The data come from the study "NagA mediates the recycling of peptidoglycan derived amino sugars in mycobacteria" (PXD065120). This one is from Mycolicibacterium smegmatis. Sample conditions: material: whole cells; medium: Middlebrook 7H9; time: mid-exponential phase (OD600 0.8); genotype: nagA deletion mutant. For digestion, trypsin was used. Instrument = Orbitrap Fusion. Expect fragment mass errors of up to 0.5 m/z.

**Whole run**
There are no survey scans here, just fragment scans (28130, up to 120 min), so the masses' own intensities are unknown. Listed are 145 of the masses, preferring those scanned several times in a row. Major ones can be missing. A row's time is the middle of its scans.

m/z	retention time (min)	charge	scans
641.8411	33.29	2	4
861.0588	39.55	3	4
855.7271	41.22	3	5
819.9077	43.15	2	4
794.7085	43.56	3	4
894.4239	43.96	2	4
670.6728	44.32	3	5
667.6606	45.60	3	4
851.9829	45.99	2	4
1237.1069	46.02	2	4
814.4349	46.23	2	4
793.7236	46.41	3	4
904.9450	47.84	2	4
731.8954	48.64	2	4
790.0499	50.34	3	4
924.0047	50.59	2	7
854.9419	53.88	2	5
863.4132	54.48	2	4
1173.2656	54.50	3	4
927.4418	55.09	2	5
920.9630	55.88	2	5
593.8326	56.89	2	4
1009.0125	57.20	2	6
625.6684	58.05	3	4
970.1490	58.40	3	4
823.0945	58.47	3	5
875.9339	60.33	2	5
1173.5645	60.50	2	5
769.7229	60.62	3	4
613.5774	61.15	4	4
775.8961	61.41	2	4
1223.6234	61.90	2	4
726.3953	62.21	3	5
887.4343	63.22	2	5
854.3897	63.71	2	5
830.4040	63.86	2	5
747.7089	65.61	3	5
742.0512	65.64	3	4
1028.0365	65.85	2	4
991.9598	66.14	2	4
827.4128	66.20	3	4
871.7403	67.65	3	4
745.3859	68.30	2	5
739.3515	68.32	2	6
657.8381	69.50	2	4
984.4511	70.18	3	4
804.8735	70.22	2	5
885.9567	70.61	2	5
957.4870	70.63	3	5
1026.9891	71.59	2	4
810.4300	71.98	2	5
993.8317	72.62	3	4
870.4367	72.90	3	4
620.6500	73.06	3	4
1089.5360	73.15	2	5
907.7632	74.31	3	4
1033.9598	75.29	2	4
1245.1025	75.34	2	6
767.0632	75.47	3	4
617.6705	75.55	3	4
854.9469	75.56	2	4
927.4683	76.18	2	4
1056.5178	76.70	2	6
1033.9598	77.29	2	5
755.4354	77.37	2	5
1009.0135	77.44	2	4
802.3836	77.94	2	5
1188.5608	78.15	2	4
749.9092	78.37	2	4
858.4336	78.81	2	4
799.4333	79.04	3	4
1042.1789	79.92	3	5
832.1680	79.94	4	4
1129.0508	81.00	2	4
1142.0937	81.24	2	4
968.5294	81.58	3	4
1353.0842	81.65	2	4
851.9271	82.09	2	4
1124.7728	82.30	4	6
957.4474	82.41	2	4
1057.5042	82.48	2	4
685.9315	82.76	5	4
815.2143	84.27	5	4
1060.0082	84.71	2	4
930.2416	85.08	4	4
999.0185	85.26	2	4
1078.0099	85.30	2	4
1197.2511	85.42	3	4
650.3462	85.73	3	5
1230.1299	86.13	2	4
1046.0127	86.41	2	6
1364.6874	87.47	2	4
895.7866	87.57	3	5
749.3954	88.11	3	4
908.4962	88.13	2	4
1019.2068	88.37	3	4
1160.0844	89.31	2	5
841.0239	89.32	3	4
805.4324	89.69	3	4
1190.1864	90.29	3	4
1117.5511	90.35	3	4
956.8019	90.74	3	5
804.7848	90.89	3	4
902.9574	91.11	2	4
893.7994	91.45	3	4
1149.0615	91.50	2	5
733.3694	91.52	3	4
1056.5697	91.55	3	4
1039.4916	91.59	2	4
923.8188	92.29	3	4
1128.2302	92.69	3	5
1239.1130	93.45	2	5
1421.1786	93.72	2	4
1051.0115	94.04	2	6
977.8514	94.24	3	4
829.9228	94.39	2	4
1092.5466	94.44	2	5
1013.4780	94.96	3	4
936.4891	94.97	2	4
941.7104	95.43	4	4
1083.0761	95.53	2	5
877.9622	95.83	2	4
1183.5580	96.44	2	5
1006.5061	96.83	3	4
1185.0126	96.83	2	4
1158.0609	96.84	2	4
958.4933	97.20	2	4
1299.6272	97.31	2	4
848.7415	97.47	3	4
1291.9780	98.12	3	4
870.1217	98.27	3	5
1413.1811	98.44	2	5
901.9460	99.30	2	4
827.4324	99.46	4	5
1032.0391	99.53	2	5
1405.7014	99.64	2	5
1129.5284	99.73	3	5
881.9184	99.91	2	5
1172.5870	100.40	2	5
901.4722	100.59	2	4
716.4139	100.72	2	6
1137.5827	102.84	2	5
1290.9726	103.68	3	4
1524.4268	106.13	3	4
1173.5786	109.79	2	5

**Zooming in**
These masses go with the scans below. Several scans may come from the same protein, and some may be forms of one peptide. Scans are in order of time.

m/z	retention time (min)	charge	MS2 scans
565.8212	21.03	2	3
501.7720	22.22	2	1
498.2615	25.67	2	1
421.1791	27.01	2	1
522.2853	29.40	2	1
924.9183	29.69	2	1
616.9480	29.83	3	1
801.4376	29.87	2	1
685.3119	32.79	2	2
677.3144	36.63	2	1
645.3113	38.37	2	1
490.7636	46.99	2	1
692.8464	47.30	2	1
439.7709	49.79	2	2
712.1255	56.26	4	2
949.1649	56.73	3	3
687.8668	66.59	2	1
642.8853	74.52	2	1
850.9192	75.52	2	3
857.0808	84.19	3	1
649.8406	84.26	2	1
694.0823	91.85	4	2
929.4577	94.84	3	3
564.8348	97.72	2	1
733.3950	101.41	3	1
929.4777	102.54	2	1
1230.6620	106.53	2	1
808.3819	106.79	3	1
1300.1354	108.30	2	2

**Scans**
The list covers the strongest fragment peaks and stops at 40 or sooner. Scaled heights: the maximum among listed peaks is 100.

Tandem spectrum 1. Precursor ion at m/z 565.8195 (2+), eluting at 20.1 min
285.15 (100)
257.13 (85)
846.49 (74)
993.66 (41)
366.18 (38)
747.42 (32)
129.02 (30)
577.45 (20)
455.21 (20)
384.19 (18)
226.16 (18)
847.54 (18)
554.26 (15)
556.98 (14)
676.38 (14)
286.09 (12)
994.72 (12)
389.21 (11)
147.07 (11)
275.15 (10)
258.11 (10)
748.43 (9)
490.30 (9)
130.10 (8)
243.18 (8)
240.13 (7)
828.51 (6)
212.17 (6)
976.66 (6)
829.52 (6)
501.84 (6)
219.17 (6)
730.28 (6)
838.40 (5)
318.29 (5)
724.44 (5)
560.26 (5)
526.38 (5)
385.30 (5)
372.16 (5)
Fragment annotation: 147.07 y(1) +K, 275.15 y(2) +K, 389.21 y(3) +N, 490.30 y(4) +T, 577.45 y(5) +S, 676.38 y(6) +V, 747.42 y(7) +A, 846.49 y(8) +V, 993.66 y(9) +F, 285.15 b(2) +HF, 384.19 b(3) +V, 455.21 b(4) +A, 554.26 b(5) +V, 129.02 y(1)-H2O, 372.16 y(3)-NH3, 560.26 y(5)-NH3, 976.66 y(9)-NH3, 366.18 b(3)-H2O, 724.44 b(7)-H2O, 838.40 b(8)-H2O, 257.13 a(2), 526.38 a(5), 556.98 precursor-H2O++, 385.30 b(3) isotope, 748.43 y(7) isotope, 847.54 y(8) isotope, 994.72 y(9) isotope
What it could be:
1) HFVAVSTNKK [secure, 99%]
Protein: Glucose-6-phosphate isomerase (pgi, A0R3N9)

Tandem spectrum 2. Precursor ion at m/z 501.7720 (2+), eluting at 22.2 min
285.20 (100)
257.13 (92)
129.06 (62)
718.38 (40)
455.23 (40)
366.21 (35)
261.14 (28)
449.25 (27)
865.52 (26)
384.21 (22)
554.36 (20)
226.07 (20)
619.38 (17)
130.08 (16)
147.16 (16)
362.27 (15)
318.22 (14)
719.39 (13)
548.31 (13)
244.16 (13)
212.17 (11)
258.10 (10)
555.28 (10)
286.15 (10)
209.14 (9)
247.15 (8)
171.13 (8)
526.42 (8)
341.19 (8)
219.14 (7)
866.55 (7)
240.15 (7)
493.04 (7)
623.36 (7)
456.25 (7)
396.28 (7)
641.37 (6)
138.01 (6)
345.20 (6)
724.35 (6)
Compared with scan 1, the neutral mass is about 128.09 Da lighter. The peaks in common include scan 1's b(2), b(3), b(4), b(5) and y(1). Shifted by that mass: scan 1's y(3) to 261.14 (y(2) here), y(4) to 362.27 (y(3) here), y(5) to 449.25 (y(4) here), y(6) to 548.31 (y(5) here), y(7) to 619.38 (y(6) here).
Fragment annotation: 147.16 y(1) +K, 261.14 y(2) +N, 362.27 y(3) +T, 449.25 y(4) +S, 548.31 y(5) +V, 619.38 y(6) +A, 718.38 y(7) +V, 865.52 y(8) +F, 285.20 b(2) +HF, 384.21 b(3) +V, 455.23 b(4) +A, 554.36 b(5) +V, 641.37 b(6) +S, 129.06 y(1)-H2O, 244.16 y(2)-NH3, 345.20 y(3)-NH3, 366.21 b(3)-H2O, 623.36 b(6)-H2O, 724.35 b(7)-H2O, 257.13 a(2), 526.42 a(5), 493.04 precursor-H2O++, 456.25 b(4) isotope, 555.28 b(5) isotope, 719.39 y(7) isotope, 866.55 y(8) isotope
What it could be:
1) HFVAVSTNK [secure, 99%]
Protein: Glucose-6-phosphate isomerase (pgi, A0R3N9)

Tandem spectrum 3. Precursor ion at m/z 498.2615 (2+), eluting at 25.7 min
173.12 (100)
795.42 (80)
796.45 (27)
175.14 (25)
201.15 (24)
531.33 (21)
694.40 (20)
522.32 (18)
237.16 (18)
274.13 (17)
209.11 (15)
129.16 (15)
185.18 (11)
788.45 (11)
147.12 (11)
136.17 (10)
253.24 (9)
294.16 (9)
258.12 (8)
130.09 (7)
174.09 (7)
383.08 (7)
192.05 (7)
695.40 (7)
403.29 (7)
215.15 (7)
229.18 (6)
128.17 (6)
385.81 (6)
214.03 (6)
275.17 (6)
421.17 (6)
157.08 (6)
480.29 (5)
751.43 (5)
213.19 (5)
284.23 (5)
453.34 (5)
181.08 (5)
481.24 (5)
Fragment annotation: 175.14 y(1) +R, 403.29 y(3) +EV, 531.33 y(4) +Q, 694.40 y(5) +Y, 795.42 y(6) +T, 201.15 b(2) +TV, 157.08 y(1)-H2O, 284.23 b(3)-H2O, 173.12 a(2), 274.13 y(2) or a(3), 136.17 Y immonium, 695.40 y(5) isotope, 796.45 y(6) isotope
What it could be:
1) TVTYQEVR [secure, 99%]
Protein: Histidinol dehydrogenase (MSMEI_1967, I7FI31)

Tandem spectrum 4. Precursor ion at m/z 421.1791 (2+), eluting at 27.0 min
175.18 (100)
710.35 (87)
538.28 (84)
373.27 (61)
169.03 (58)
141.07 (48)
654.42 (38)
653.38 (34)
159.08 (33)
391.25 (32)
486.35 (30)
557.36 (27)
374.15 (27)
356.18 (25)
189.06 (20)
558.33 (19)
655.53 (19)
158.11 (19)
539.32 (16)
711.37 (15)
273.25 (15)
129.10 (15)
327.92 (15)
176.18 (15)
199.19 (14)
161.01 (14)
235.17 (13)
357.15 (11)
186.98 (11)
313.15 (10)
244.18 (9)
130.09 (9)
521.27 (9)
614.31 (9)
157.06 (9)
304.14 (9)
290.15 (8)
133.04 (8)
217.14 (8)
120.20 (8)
Fragment annotation: 175.18 y(1) +R, 290.15 y(2) +D, 391.25 y(3) +T, 538.28 y(4) +F, 653.38 y(5) +D, 710.35 y(6) +G, 189.06 b(2) +MG, 304.14 b(3) +D, 157.06 y(1)-H2O, 158.11 y(1)-NH3, 373.27 y(3)-H2O, 521.27 y(4)-NH3, 120.20 F immonium, 539.32 y(4) isotope, 711.37 y(6) isotope
What it could be:
1) MGDFTDR [secure, 99%]
Protein: Glucose-6-phosphate isomerase (pgi, A0R3N9)

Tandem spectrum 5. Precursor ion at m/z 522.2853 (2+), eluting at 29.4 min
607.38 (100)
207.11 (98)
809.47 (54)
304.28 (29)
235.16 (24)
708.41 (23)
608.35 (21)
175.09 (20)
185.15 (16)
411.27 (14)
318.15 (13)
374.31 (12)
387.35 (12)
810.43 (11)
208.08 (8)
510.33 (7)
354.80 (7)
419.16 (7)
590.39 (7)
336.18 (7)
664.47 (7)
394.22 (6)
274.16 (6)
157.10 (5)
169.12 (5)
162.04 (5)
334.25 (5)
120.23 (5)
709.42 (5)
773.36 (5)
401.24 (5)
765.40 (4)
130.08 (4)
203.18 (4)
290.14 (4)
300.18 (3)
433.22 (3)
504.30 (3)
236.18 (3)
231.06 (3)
Fragment annotation: 175.09 y(1) +R, 274.16 y(2) +V, 411.27 y(3) +H, 510.33 y(4) +V, 607.38 y(5) +P, 304.28 y(5)++, 708.41 y(6) +T, 354.80 y(6)++, 809.47 y(7) +T, 235.16 b(2) +SF, 336.18 b(3) +T, 157.10 y(1)-H2O, 394.22 y(3)-NH3, 590.39 y(5)-NH3, 318.15 b(3)-H2O, 419.16 b(4)-H2O, 207.11 a(2), 120.23 F immonium, 608.35 y(5) isotope, 709.42 y(6) isotope, 810.43 y(7) isotope
What it could be:
1) SFTTPVHVR [secure, 99%]
Protein: Thioesterase (MSMEG_4698, A0R1C1)

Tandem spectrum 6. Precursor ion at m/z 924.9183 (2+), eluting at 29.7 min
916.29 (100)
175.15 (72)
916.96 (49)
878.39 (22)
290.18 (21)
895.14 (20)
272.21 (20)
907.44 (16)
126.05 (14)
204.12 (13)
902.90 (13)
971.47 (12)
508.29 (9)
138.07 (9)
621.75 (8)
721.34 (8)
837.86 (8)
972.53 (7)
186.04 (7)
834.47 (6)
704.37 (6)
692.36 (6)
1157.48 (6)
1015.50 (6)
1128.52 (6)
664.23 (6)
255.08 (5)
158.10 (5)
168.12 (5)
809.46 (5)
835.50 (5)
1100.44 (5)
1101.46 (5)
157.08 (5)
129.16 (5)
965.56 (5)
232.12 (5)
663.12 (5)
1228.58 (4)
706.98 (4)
Fragment annotation: 175.15 y(1) +R, 290.18 y(2) +D, 721.34 y(6), 834.47 y(7) +I, 971.47 y(8) +H, 1100.44 y(9) +E, 1157.48 y(10) +G, 1228.58 y(11) +A, 272.21 b(2) +RD, 692.36 b(6), 878.39 b(8) +GE, 1015.50 b(9) +H, 508.29 b(9)++, 1128.52 b(10) +I, 621.75 b(11)++ +N, 157.08 y(1)-H2O, 158.10 y(1)-NH3, 704.37 y(6)-NH3, 255.08 b(2)-NH3, 129.16 a(1), 916.29 precursor-H2O++, 972.53 y(8) isotope
What it could be:
1) RDAMFAGEHINTSEDR [secure, 99%]
Protein: Glucose-6-phosphate isomerase (pgi, A0R3N9)

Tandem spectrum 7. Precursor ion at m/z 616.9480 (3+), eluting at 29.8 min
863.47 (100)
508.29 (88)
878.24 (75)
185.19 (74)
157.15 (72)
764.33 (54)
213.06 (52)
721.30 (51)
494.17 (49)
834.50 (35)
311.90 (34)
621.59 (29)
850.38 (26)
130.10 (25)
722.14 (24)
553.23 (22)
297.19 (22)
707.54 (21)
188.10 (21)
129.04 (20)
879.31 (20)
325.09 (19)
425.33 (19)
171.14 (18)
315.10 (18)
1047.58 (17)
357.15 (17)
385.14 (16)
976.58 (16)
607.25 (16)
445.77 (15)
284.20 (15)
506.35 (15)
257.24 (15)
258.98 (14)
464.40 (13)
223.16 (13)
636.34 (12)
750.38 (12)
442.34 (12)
Same neutral mass as scan 6, in a different charge state and at about the same time. Recurring here: scan 6's b(8), b(9)++, y(6) and y(7).
Fragment annotation: 506.35 y(4), 607.25 y(5) +T, 721.30 y(6) +N, 834.50 y(7) +I, 878.24 b(8), 508.29 b(9)++ +H, 157.15 y(1)-H2O, 129.04 a(1), 315.10 a(3), 722.14 y(6) isotope, 879.31 b(8) isotope
What it could be:
1) RDAMFAGEHINTSEDR [probable, 90%]
Protein: Glucose-6-phosphate isomerase (pgi, A0R3N9)

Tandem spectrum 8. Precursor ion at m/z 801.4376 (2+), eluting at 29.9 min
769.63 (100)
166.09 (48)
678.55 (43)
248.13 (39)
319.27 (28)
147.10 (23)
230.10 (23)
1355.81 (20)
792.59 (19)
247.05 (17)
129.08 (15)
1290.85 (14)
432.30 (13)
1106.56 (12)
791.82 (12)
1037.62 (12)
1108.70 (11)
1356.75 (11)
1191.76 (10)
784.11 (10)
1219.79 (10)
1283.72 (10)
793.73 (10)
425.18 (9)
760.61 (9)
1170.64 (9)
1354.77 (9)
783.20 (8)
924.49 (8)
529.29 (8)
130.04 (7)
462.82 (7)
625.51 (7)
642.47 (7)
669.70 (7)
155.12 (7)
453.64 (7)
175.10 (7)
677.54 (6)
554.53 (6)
Fragment annotation: 147.10 y(1) +K, 248.13 y(2) +T, 319.27 y(3) +A, 432.30 y(4) +L, 1355.81 y(13), 678.55 y(13)++, 247.05 b(2) +VM[Oxidation], 529.29 b(10)++, 1170.64 b(11) +I, 1283.72 b(12) +L, 642.47 b(12)++, 1354.77 b(13) +A, 129.08 y(1)-H2O, 230.10 y(2)-H2O or b(2)-NH3, 792.59 precursor-H2O++, 1356.75 y(13) isotope
What it could be:
1) VM[Oxidation]PGNRPTTSILATK [probable, 90%]
Protein: Glucose-6-phosphate isomerase (pgi, A0R3N9)

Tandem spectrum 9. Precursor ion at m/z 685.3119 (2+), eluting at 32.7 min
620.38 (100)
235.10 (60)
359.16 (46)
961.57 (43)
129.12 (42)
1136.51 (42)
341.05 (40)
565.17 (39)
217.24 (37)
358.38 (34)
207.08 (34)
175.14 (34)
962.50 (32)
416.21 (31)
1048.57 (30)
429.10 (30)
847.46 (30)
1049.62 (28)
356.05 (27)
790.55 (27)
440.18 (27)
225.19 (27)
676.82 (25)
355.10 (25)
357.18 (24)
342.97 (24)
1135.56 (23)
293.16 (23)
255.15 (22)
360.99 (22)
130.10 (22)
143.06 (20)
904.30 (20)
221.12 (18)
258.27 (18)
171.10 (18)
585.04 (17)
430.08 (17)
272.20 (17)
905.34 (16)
Fragment annotation: 175.14 y(1) +R, 272.20 y(2) +P, 359.16 y(3) +S, 416.21 y(4) +G, 620.38 y(6) +GF, 790.55 y(8) +GI, 847.46 y(9) +G, 961.57 y(11) +GG, 1048.57 y(12) +S, 1135.56 y(13) +S, 235.10 b(2) +M[Oxidation]S, 255.15 y(2)-NH3, 207.08 a(2), 962.50 y(11) isotope
What it could be:
1) M[Oxidation]SSSGGGGIGFGSPR [secure, 99%]
Protein: ATP-dependent DNA helicase (pcrA, A0R3N3)

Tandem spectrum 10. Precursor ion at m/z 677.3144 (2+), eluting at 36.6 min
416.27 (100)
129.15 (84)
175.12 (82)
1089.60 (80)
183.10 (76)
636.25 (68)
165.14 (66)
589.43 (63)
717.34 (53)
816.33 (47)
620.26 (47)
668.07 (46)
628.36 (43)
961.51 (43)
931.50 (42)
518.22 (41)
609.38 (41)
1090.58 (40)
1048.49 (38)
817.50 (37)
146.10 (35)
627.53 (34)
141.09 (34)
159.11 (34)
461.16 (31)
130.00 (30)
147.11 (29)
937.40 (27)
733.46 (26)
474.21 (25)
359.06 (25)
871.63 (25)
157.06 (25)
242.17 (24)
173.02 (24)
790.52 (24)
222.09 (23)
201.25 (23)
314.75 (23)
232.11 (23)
Relative to scan 9, this peptide measures about 16.00 Da lighter. Recurring here: scan 9's y(1), y(3), y(4), y(6), y(8), y(11) and y(12).
Fragment annotation: 175.12 y(1) +R, 359.06 y(3) +SP, 416.27 y(4) +G, 620.26 y(6) +GF, 733.46 y(7) +I, 790.52 y(8) +G, 961.51 y(11) +GGG, 1048.49 y(12) +S, 157.06 y(1)-H2O, 668.07 precursor-H2O++
What it could be:
1) MSSSGGGGIGFGSPR [secure, 99%]
Protein: ATP-dependent DNA helicase (pcrA, A0R3N3)

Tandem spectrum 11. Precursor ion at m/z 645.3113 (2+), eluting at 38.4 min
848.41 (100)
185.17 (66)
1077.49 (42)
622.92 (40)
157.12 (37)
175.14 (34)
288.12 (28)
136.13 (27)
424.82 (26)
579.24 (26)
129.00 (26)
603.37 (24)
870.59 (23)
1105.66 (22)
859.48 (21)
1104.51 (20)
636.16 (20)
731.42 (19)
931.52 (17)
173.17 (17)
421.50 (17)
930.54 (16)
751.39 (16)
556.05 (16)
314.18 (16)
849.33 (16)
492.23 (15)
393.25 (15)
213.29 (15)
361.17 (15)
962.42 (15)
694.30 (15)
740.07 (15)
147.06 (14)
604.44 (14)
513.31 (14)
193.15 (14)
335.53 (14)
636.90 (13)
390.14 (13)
Fragment annotation: 175.14 y(1) +R, 393.25 y(3) +SM, 492.23 y(4) +V, 579.24 y(5) +S, 694.30 y(6) +D, 751.39 y(7) +G, 848.41 y(8) +P, 424.82 y(8)++, 962.42 y(9) +N, 1077.49 y(10) +D, 213.29 b(2) +VL, 157.12 y(1)-H2O, 288.12 y(2)-H2O, 185.17 a(2), 636.16 precursor-H2O++, 849.33 y(8) isotope
What it could be:
1) VLDNPGDSVSMR [secure, 99%]
Protein: ATP-dependent DNA helicase (pcrA, A0R3N3)

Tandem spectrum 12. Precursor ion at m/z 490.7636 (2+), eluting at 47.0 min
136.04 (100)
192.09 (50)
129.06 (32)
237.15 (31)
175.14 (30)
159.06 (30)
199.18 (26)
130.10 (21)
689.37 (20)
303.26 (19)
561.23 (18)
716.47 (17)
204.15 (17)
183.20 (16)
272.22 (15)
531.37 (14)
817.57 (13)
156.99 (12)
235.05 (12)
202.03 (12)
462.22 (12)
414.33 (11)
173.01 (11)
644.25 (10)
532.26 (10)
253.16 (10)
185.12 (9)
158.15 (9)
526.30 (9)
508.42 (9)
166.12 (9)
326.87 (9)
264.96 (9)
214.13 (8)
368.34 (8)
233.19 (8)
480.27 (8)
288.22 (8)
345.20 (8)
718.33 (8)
Fragment annotation: 204.15 y(2) +GK, 303.26 y(3) +V, 716.47 y(7), 817.57 y(8) +T, 264.96 b(2) +YT, 129.06 y(1)-H2O, 237.15 a(2), 159.06 W immonium
What it could be:
1) YTGGLWVGK [secure, 98%]
Protein: Histidinol dehydrogenase (MSMEI_1967, I7FI31)

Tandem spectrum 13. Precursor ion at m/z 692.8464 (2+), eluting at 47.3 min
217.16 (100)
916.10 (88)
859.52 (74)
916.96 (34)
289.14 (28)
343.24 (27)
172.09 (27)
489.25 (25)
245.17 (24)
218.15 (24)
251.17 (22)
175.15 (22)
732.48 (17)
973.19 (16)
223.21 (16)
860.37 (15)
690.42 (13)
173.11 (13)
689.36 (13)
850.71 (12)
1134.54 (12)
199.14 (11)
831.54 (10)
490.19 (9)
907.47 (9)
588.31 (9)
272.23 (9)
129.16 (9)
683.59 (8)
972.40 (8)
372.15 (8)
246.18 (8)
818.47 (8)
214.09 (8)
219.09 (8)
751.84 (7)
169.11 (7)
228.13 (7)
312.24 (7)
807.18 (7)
Fragment annotation: 175.15 y(1) +R, 343.24 y(3) +PA, 1134.54 y(10), 251.17 b(2) +HL, 228.13 y(2)-H2O, 223.21 a(2)
What it could be:
1) HLTELFADDPAR [probable, 90%]
Protein: Glucose-6-phosphate isomerase (pgi, A0R3N9)

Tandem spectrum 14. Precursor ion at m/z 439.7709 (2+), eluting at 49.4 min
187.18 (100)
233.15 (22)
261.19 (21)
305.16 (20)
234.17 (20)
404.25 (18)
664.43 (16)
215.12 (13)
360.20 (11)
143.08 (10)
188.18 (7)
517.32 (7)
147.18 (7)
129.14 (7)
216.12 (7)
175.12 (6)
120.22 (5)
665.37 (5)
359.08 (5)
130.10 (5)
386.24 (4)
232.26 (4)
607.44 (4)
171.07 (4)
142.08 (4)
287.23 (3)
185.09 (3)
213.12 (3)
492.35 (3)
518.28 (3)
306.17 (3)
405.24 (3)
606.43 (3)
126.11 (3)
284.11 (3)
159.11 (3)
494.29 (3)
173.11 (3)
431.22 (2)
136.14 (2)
Fragment annotation: 147.18 y(1) +K, 234.17 y(2) +S, 305.16 y(3) +A, 404.25 y(4) +V, 517.32 y(5) +I, 664.43 y(6) +F, 215.12 b(2) +TL, 129.14 y(1)-H2O, 287.23 y(3)-H2O, 386.24 y(4)-H2O, 187.18 a(2), 120.22 F immonium, 405.24 y(4) isotope, 518.28 y(5) isotope, 665.37 y(6) isotope
What it could be:
1) TLFIVASK [secure, 99%]
Protein: Glucose-6-phosphate isomerase (pgi, A0R3N9)

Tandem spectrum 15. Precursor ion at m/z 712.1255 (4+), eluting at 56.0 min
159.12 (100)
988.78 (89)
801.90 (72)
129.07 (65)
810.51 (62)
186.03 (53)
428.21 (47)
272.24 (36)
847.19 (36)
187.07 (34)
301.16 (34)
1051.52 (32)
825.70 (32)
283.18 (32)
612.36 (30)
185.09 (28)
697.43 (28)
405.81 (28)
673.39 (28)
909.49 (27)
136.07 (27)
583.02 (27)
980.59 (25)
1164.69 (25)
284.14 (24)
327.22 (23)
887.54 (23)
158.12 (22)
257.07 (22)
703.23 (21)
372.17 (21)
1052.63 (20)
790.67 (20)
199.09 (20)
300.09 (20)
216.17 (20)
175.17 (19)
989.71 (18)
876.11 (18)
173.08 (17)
Fragment annotation: 175.17 y(1) +R, 216.17 y(3)++ +QQ, 673.39 y(5) +IE, 810.51 y(6) +H, 405.81 y(6)++, 909.49 y(7) +V, 980.59 y(8) +A, 1051.52 y(9) +A, 1164.69 y(10) +L, 583.02 y(10)++, 697.43 y(12)++ +TQ, 790.67 y(14)++ +GE, 847.19 y(15)++ +I, 988.78 y(18)++ +PSV, 801.90 y(22)+++, 825.70 y(23)+++ +A, 301.16 b(3) +SVN, 372.17 b(4) +A, 158.12 y(1)-NH3, 283.18 b(3)-H2O, 159.12 a(2), 887.54 y(16)-H2O++ or y(25)+++
What it could be:
1) SVNAAPDSKPSVIGETQLAAVHIEQQR [secure, 99%]
Protein: Thioesterase (MSMEG_4698, A0R1C1)

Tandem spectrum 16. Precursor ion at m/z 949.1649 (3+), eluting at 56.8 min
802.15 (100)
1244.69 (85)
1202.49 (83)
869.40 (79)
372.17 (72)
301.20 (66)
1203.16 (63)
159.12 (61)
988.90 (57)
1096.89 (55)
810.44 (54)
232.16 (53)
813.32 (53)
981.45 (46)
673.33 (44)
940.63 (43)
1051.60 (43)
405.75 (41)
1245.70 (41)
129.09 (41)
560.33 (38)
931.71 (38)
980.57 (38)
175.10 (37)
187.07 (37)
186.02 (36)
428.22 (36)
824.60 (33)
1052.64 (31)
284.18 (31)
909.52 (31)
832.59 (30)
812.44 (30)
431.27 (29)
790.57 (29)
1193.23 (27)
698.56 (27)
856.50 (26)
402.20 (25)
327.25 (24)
The same neutral mass as scan 15, in a different charge state. Shared peaks include scan 15's y(6), y(6)++, y(7), y(8), y(9), y(14)++, y(18)++ and y(22)+++.
Fragment annotation: 175.10 y(1) +R, 431.27 y(3) +QQ, 560.33 y(4) +E, 673.33 y(5) +I, 810.44 y(6) +H, 405.75 y(6)++, 909.52 y(7) +V, 980.57 y(8) +A, 1051.60 y(9) +A, 790.57 y(14)++, 988.90 y(18)++, 1202.49 y(22)++, 802.15 y(22)+++, 187.07 b(2) +SV, 301.20 b(3) +N, 372.17 b(4) +A, 1193.23 y(22)-H2O++, 284.18 b(3)-NH3, 832.59 b(17)-H2O++, 159.12 a(2)
What it could be:
1) SVNAAPDSKPSVIGETQLAAVHIEQQR [secure, 99%]
Protein: Thioesterase (MSMEG_4698, A0R1C1)

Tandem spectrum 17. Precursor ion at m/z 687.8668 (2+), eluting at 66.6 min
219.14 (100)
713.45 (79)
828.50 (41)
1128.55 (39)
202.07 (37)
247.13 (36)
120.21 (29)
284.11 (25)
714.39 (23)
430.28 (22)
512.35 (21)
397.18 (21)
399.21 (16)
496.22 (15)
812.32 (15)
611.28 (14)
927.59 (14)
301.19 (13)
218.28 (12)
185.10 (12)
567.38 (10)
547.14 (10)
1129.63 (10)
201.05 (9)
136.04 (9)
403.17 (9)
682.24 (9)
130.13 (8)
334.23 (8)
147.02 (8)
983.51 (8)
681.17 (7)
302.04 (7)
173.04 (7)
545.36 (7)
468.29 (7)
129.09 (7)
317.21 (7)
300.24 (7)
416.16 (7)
Fragment annotation: 147.02 y(1) +K, 218.28 y(2) +A, 317.21 y(3) +V, 430.28 y(4) +L, 545.36 y(5) +D, 713.45 y(7) +PA, 828.50 y(8) +D, 927.59 y(9) +V, 1128.55 y(11) +SN, 247.13 b(2) +FV, 334.23 b(3) +S, 129.09 y(1)-H2O, 130.13 y(1)-NH3, 201.05 y(2)-NH3, 300.24 y(3)-NH3, 512.35 y(10)-H2O++, 812.32 b(8)-H2O, 219.14 a(2), 714.39 y(7) isotope, 1129.63 y(11) isotope
What it could be:
1) FVSNVDPADLVAK [secure, 99%]
Protein: Glucose-6-phosphate isomerase (pgi, A0R3N9)

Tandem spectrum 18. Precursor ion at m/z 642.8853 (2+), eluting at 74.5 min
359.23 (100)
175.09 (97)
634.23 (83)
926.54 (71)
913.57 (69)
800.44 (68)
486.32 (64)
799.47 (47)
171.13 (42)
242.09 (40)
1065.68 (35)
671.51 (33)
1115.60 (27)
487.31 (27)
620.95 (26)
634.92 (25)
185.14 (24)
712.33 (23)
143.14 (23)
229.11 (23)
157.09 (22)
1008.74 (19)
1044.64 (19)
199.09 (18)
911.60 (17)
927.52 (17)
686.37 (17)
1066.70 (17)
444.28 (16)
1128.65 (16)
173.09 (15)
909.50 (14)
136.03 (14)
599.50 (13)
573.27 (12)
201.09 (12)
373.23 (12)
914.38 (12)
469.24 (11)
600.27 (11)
Fragment annotation: 175.09 y(1) +R, 359.23 y(3) +LA, 573.27 y(5) +VD, 686.37 y(6) +L, 799.47 y(7) +L, 1128.65 y(10) +TLD, 486.32 b(4), 712.33 b(6) +LL, 926.54 b(8) +VD, 157.09 y(1)-H2O, 229.11 y(2)-NH3, 469.24 b(4)-NH3, 909.50 b(8)-NH3, 634.23 precursor-H2O++, 487.31 b(4) isotope, 927.52 b(8) isotope
What it could be:
1) RTLDLLVDLAR [secure, 99%]
Protein: Glucose-6-phosphate isomerase (pgi, A0R3N9)

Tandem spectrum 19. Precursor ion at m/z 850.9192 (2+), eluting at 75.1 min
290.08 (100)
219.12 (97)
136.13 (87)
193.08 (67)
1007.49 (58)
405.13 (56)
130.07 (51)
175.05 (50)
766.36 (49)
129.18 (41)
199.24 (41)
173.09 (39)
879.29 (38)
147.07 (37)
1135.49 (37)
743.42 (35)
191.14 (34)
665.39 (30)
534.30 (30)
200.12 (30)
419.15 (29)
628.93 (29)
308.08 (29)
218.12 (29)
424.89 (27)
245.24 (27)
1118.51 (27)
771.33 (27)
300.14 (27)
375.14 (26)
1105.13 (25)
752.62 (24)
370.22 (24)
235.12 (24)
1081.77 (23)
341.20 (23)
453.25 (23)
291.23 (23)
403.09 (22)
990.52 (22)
Fragment annotation: 147.07 y(1) +K, 405.13 y(4) +SNG, 534.30 y(5) +E, 665.39 y(6) +M, 766.36 y(7) +T, 879.29 y(8) +L, 1007.49 y(9) +Q, 1135.49 y(10) +Q, 219.12 b(2) +FA, 290.08 b(3) +A, 453.25 b(4) +Y, 129.18 y(1)-H2O, 130.07 y(1)-NH3, 300.14 y(3)-H2O, 990.52 y(9)-NH3, 1118.51 y(10)-NH3, 191.14 a(2), 136.13 Y immonium
What it could be:
1) FAAYLQQLTMESNGK [secure, 99%]
Protein: Glucose-6-phosphate isomerase (pgi, A0R3N9)

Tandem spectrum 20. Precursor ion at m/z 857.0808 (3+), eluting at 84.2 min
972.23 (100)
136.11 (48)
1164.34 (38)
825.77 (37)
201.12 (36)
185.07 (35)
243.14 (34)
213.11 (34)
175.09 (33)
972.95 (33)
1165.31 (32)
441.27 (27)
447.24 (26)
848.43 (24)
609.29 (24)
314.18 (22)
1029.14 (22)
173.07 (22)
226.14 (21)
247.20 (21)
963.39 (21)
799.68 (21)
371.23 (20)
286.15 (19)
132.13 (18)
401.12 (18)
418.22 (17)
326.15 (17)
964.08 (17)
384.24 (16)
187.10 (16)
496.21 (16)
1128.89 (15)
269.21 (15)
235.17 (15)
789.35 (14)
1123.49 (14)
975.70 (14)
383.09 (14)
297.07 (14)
Fragment annotation: 175.09 y(1) +R, 418.22 y(3) +SR, 972.23 y(17)++, 1128.89 y(20)++ +SLL, 1164.34 y(21)++ +A, 243.14 b(2) +NQ, 314.18 b(3) +A, 401.12 b(4) +S, 201.12 b(4)++, 226.14 b(2)-NH3, 297.07 b(3)-NH3, 383.09 b(4)-H2O, 384.24 b(4)-NH3, 496.21 b(5)-H2O, 609.29 b(6)-H2O, 286.15 a(3), 136.11 Y immonium
What it could be:
1) NQASLLPGLNSNFSIYDSDDSRR [probable, 90%]
Protein: ATP-dependent DNA helicase (pcrA, A0R3N3)

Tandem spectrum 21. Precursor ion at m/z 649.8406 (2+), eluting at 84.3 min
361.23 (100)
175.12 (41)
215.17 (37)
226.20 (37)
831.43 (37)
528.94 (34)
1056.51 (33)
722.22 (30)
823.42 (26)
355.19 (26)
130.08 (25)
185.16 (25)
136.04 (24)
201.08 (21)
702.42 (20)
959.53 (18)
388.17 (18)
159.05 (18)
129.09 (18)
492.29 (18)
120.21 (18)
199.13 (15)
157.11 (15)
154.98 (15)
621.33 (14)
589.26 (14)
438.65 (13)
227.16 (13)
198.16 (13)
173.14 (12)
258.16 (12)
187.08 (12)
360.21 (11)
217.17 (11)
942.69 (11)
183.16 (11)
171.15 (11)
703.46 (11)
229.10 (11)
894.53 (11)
Fragment annotation: 175.12 y(1) +R, 361.23 y(2) +W, 589.26 y(4) +ID, 702.42 y(5) +L, 831.43 y(6) +E, 959.53 y(7) +Q, 1056.51 y(8) +P, 528.94 y(8)++, 823.42 b(7), 157.11 y(1)-H2O, 215.17 a(2), 159.05 W immonium, 703.46 y(5) isotope
What it could be:
1) EIPQELIDWR [secure, 99%]
Protein: ATP-dependent DNA helicase (pcrA, A0R3N3)

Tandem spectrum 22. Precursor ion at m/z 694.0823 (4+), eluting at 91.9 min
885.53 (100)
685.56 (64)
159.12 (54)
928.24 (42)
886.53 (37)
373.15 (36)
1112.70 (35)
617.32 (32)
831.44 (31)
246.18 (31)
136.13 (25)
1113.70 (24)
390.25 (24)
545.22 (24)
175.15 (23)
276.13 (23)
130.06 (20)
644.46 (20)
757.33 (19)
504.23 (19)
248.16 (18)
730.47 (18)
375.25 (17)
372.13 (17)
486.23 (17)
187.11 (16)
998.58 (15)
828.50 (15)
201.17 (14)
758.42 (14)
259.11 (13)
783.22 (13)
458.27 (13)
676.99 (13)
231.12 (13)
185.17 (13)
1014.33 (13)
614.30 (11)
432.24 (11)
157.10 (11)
Fragment annotation: 175.15 y(1) +R, 246.18 y(2) +A, 375.25 y(3) +E, 504.23 y(4) +E, 730.47 y(6) +IL, 831.44 y(7) +T, 685.56 y(12)++, 157.10 y(1)-H2O, 486.23 y(4)-H2O, 676.99 y(12)-H2O++, 617.32 y(5) or b(5), 136.13 Y immonium, 159.12 W immonium
What it could be:
1) WSDIDMYQHINHATMVTILEEAR [probable, 90%]
Protein: Thioesterase (MSMEG_4698, A0R1C1)

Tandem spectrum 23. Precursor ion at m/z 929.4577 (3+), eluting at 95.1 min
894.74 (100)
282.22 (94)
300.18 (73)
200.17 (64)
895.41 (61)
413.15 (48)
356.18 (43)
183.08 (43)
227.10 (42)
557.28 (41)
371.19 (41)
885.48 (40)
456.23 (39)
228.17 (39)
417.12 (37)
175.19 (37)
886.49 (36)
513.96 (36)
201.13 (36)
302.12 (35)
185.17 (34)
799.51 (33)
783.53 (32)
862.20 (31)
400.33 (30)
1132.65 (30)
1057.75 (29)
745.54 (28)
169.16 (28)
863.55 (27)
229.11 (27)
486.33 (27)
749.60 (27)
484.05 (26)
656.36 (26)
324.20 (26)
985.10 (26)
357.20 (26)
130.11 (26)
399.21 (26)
Fragment annotation: 456.23 y(4), 1132.65 y(10), 894.74 y(17)++, 300.18 b(3) +VSL, 399.21 b(4) +V, 656.36 b(7) +ADA, 749.60 b(15)++, 130.11 y(1)-NH3, 169.16 b(2)-H2O, 282.22 b(3)-H2O, 200.17 y(2)-H2O or b(4)++
What it could be:
1) VSLVADADDIPEEGSGVVTMMTLHTAK [probable, 90%]
Protein: ATP-dependent DNA helicase (pcrA, A0R3N3)

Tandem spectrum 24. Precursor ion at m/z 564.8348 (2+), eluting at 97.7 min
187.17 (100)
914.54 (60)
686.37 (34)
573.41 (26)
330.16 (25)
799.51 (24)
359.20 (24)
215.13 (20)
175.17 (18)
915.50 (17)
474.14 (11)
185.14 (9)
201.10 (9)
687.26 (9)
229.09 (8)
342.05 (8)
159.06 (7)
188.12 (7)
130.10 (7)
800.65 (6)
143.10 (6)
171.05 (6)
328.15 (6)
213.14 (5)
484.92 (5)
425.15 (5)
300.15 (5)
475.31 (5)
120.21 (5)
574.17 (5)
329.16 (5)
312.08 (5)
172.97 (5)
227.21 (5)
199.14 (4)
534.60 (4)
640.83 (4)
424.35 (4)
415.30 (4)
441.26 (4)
Relative to scan 18, this peptide measures about 156.10 Da lighter. Shared peaks include scan 18's y(1), y(3), y(5), y(6) and y(7). Shifted by that mass: scan 18's b(4) to 330.16 (b(3) here).
Fragment annotation: 175.17 y(1) +R, 359.20 y(3) +LA, 474.14 y(4) +D, 573.41 y(5) +V, 686.37 y(6) +L, 799.51 y(7) +L, 914.54 y(8) +D, 215.13 b(2) +TL, 330.16 b(3) +D, 229.09 y(2)-NH3, 312.08 b(3)-H2O, 425.15 b(4)-H2O, 187.17 a(2), 415.30 a(4), 687.26 y(6) isotope, 800.65 y(7) isotope, 915.50 y(8) isotope
What it could be:
1) TLDLLVDLAR [secure, 99%]
Protein: Glucose-6-phosphate isomerase (pgi, A0R3N9)

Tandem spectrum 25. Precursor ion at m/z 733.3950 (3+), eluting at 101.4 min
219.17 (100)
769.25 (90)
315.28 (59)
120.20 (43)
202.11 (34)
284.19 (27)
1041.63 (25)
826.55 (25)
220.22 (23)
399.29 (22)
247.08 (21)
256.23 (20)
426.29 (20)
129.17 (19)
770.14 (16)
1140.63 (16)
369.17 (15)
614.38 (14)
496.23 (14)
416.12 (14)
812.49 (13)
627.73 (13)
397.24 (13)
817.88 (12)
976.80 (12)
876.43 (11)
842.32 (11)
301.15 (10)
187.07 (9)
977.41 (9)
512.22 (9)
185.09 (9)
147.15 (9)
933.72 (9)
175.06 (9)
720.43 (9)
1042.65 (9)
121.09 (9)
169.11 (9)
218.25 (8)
Against scan 17, this peptide measures about 823.44 Da heavier. The peaks in common include that scan's b(2), y(1) and y(2). Moved by the same mass: that scan's y(3) to 1140.63 (y(11) here).
Fragment annotation: 147.15 y(1) +K, 218.25 y(2) +A, 315.28 y(3) +P, 614.38 y(6) +GLE, 842.32 y(8) +LD, 1041.63 y(10) +AK, 1140.63 y(11) +V, 627.73 y(12)++ +L, 720.43 y(14)++ +AD, 769.25 y(15)++ +P, 826.55 y(16)++ +D, 876.43 y(17)++ +V, 976.80 y(19)++ +SN, 247.08 b(2) +FV, 129.17 y(1)-H2O, 426.29 y(4)-H2O, 219.17 a(2), 812.49 b(8)-H2O or b(16)-H2O++, 120.20 F immonium, 1042.65 y(10) isotope
What it could be:
1) FVSNVDPADLVAKLDGLEPAK [secure, 99%]
Protein: Glucose-6-phosphate isomerase (pgi, A0R3N9)

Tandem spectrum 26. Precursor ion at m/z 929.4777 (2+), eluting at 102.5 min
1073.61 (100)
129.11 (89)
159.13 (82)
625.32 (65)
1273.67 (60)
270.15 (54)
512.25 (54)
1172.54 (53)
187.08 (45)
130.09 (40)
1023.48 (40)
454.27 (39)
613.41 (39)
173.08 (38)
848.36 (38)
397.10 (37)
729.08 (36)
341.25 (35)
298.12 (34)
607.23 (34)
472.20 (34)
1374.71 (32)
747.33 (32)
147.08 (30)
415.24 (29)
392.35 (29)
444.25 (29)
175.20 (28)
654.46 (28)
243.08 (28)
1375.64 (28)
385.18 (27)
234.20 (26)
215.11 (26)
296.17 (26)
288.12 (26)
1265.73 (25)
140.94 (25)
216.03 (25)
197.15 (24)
Fragment annotation: 147.08 y(1) +K, 234.20 y(2) +S, 397.10 y(3) +Y, 512.25 y(4) +D, 625.32 y(5) +I, 1073.61 y(9), 1172.54 y(10) +V, 1273.67 y(11) +T, 159.13 b(2) +GT, 288.12 b(3) +E, 472.20 b(5) +LA, 129.11 y(1)-H2O, 140.94 b(2)-H2O, 270.15 b(3)-H2O, 454.27 b(5)-H2O, 444.25 a(5)
What it could be:
1) GTELALTVGDLYIDYSK [secure, 99%]
Protein: Glucose-6-phosphate isomerase (pgi, A0R3N9)

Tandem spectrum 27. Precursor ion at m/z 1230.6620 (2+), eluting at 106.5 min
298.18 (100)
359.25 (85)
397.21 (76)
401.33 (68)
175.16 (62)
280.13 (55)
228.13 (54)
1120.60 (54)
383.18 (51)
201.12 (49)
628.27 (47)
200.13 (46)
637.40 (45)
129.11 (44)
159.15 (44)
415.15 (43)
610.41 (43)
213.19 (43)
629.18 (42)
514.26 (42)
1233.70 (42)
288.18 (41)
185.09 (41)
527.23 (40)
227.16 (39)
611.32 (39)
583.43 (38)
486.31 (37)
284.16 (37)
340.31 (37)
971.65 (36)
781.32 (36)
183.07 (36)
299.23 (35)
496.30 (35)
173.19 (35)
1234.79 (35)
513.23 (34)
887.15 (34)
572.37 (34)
Fragment annotation: 175.16 y(1) +R, 359.25 y(3) +AL, 637.40 y(5) +YD, 1120.60 y(10), 1233.70 y(11) +L, 415.15 b(4), 514.26 b(5) +V, 628.27 b(6) +N, 298.18 b(3)-H2O, 496.30 b(5)-H2O, 610.41 b(6)-H2O, 486.31 a(5), 288.18 y(2) or a(3), 1234.79 y(11) isotope
What it could be:
1) ITTVVNIGIGGSDLGPVMVYDALR [probable, 90%]
Protein: Glucose-6-phosphate isomerase (pgi, A0R3N9)

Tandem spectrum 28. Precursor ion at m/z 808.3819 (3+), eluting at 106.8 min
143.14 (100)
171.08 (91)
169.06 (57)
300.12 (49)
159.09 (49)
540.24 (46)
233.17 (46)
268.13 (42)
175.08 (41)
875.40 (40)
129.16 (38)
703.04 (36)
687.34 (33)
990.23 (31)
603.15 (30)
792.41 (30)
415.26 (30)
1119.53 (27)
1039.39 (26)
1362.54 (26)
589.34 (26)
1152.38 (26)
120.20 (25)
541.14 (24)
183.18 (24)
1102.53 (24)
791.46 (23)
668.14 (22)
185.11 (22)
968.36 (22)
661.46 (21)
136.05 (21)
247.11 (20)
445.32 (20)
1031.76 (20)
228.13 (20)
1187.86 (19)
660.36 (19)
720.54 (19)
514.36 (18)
Fragment annotation: 175.08 y(1) +R, 540.24 y(4) +PHM, 687.34 y(5) +F, 875.40 y(7) +GM, 1119.53 y(9) +ED, 1362.54 y(11) +GW, 171.08 b(2) +GL, 300.12 b(3) +E, 143.14 a(2), 120.20 F immonium, 159.09 W immonium
What it could be:
1) GLEFPAVFVTGWEDGMFPHMR [probable, 90%]
Protein: ATP-dependent DNA helicase (pcrA, A0R3N3)

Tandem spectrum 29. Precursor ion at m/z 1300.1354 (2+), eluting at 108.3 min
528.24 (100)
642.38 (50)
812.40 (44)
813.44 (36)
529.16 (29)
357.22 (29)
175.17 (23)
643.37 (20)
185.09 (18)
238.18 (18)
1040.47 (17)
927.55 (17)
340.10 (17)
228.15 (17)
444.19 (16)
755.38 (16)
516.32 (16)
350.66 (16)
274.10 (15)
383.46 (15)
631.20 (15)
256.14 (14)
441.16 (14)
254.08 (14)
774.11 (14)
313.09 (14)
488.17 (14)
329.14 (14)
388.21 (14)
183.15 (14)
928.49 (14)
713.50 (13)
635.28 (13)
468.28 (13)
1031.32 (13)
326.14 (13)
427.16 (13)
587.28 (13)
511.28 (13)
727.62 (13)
Fragment annotation: 175.17 y(1) +R, 528.24 y(4) +PQQ, 642.38 y(5) +N, 755.38 y(6) +L, 812.40 y(7) +G, 927.55 y(8) +D, 1040.47 y(9) +L, 587.28 b(6), 511.28 y(4)-NH3, 468.28 b(5)-H2O, 529.16 y(4) isotope, 643.37 y(5) isotope
What it could be:
1) [Acetyl]-TSPSATPFAAETDQLLDGLNPQQR [probable, 90%]
Protein: ATP-dependent DNA helicase (pcrA, A0R3N3)

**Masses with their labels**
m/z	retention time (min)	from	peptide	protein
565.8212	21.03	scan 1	HFVAVSTNKK	pgi
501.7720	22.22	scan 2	HFVAVSTNK	pgi
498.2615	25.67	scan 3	TVTYQEVR	Histidinol dehydrogenase (I7FI31)
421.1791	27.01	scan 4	MGDFTDR	pgi
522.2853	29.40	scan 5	SFTTPVHVR	Thioesterase (A0R1C1)
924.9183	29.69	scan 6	RDAMFAGEHINTSEDR	pgi
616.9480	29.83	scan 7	RDAMFAGEHINTSEDR	pgi
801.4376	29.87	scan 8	VM[Oxidation]PGNRPTTSILATK	pgi
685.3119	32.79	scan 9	M[Oxidation]SSSGGGGIGFGSPR	pcrA
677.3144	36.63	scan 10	MSSSGGGGIGFGSPR	pcrA
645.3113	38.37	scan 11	VLDNPGDSVSMR	pcrA
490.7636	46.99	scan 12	YTGGLWVGK	Histidinol dehydrogenase (I7FI31)
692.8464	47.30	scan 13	HLTELFADDPAR	pgi
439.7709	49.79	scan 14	TLFIVASK	pgi
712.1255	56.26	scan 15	SVNAAPDSKPSVIGETQLAAVHIEQQR	Thioesterase (A0R1C1)
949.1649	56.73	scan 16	SVNAAPDSKPSVIGETQLAAVHIEQQR	Thioesterase (A0R1C1)
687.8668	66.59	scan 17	FVSNVDPADLVAK	pgi
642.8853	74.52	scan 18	RTLDLLVDLAR	pgi
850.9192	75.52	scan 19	FAAYLQQLTMESNGK	pgi
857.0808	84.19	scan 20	NQASLLPGLNSNFSIYDSDDSRR	pcrA
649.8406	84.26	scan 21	EIPQELIDWR	pcrA
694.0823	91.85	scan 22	WSDIDMYQHINHATMVTILEEAR	Thioesterase (A0R1C1)
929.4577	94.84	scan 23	VSLVADADDIPEEGSGVVTMMTLHTAK	pcrA
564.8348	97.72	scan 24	TLDLLVDLAR	pgi
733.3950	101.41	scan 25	FVSNVDPADLVAKLDGLEPAK	pgi
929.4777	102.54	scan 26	GTELALTVGDLYIDYSK	pgi
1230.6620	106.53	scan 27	ITTVVNIGIGGSDLGPVMVYDALR	pgi
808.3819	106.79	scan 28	GLEFPAVFVTGWEDGMFPHMR	pcrA
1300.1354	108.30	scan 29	[Acetyl]-TSPSATPFAAETDQLLDGLNPQQR	pcrA

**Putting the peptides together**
- Scans 1, 2, 4, 6, 7, 8, 13, 14, 17, 18, 19, 24, 25, 26 and 27: 14 peptides of Glucose-6-phosphate isomerase (pgi, A0R3N9). These scans cover residues 25-53, 59-69, 77-92, 125-131, 145-168, 179-207, 237-246, 343-357 and 458-472 of its 549 residues.
- Scans 3 and 12: 2 peptides of Histidinol dehydrogenase (MSMEI_1967, I7FI31). These scans cover residues 369-377 and 381-388 of its 439 residues.
- Scans 5, 15, 16 and 22: 3 peptides of Thioesterase (MSMEG_4698, A0R1C1). These scans cover residues 2-33 and 92-118 of its 135 residues.
- Scans 9, 10, 11, 20, 21, 23, 28 and 29: 7 peptides of ATP-dependent DNA helicase (pcrA, A0R3N3). These scans cover residues 2-25, 110-132, 422-433, 580-627, 678-687 and 702-716 of its 783 residues.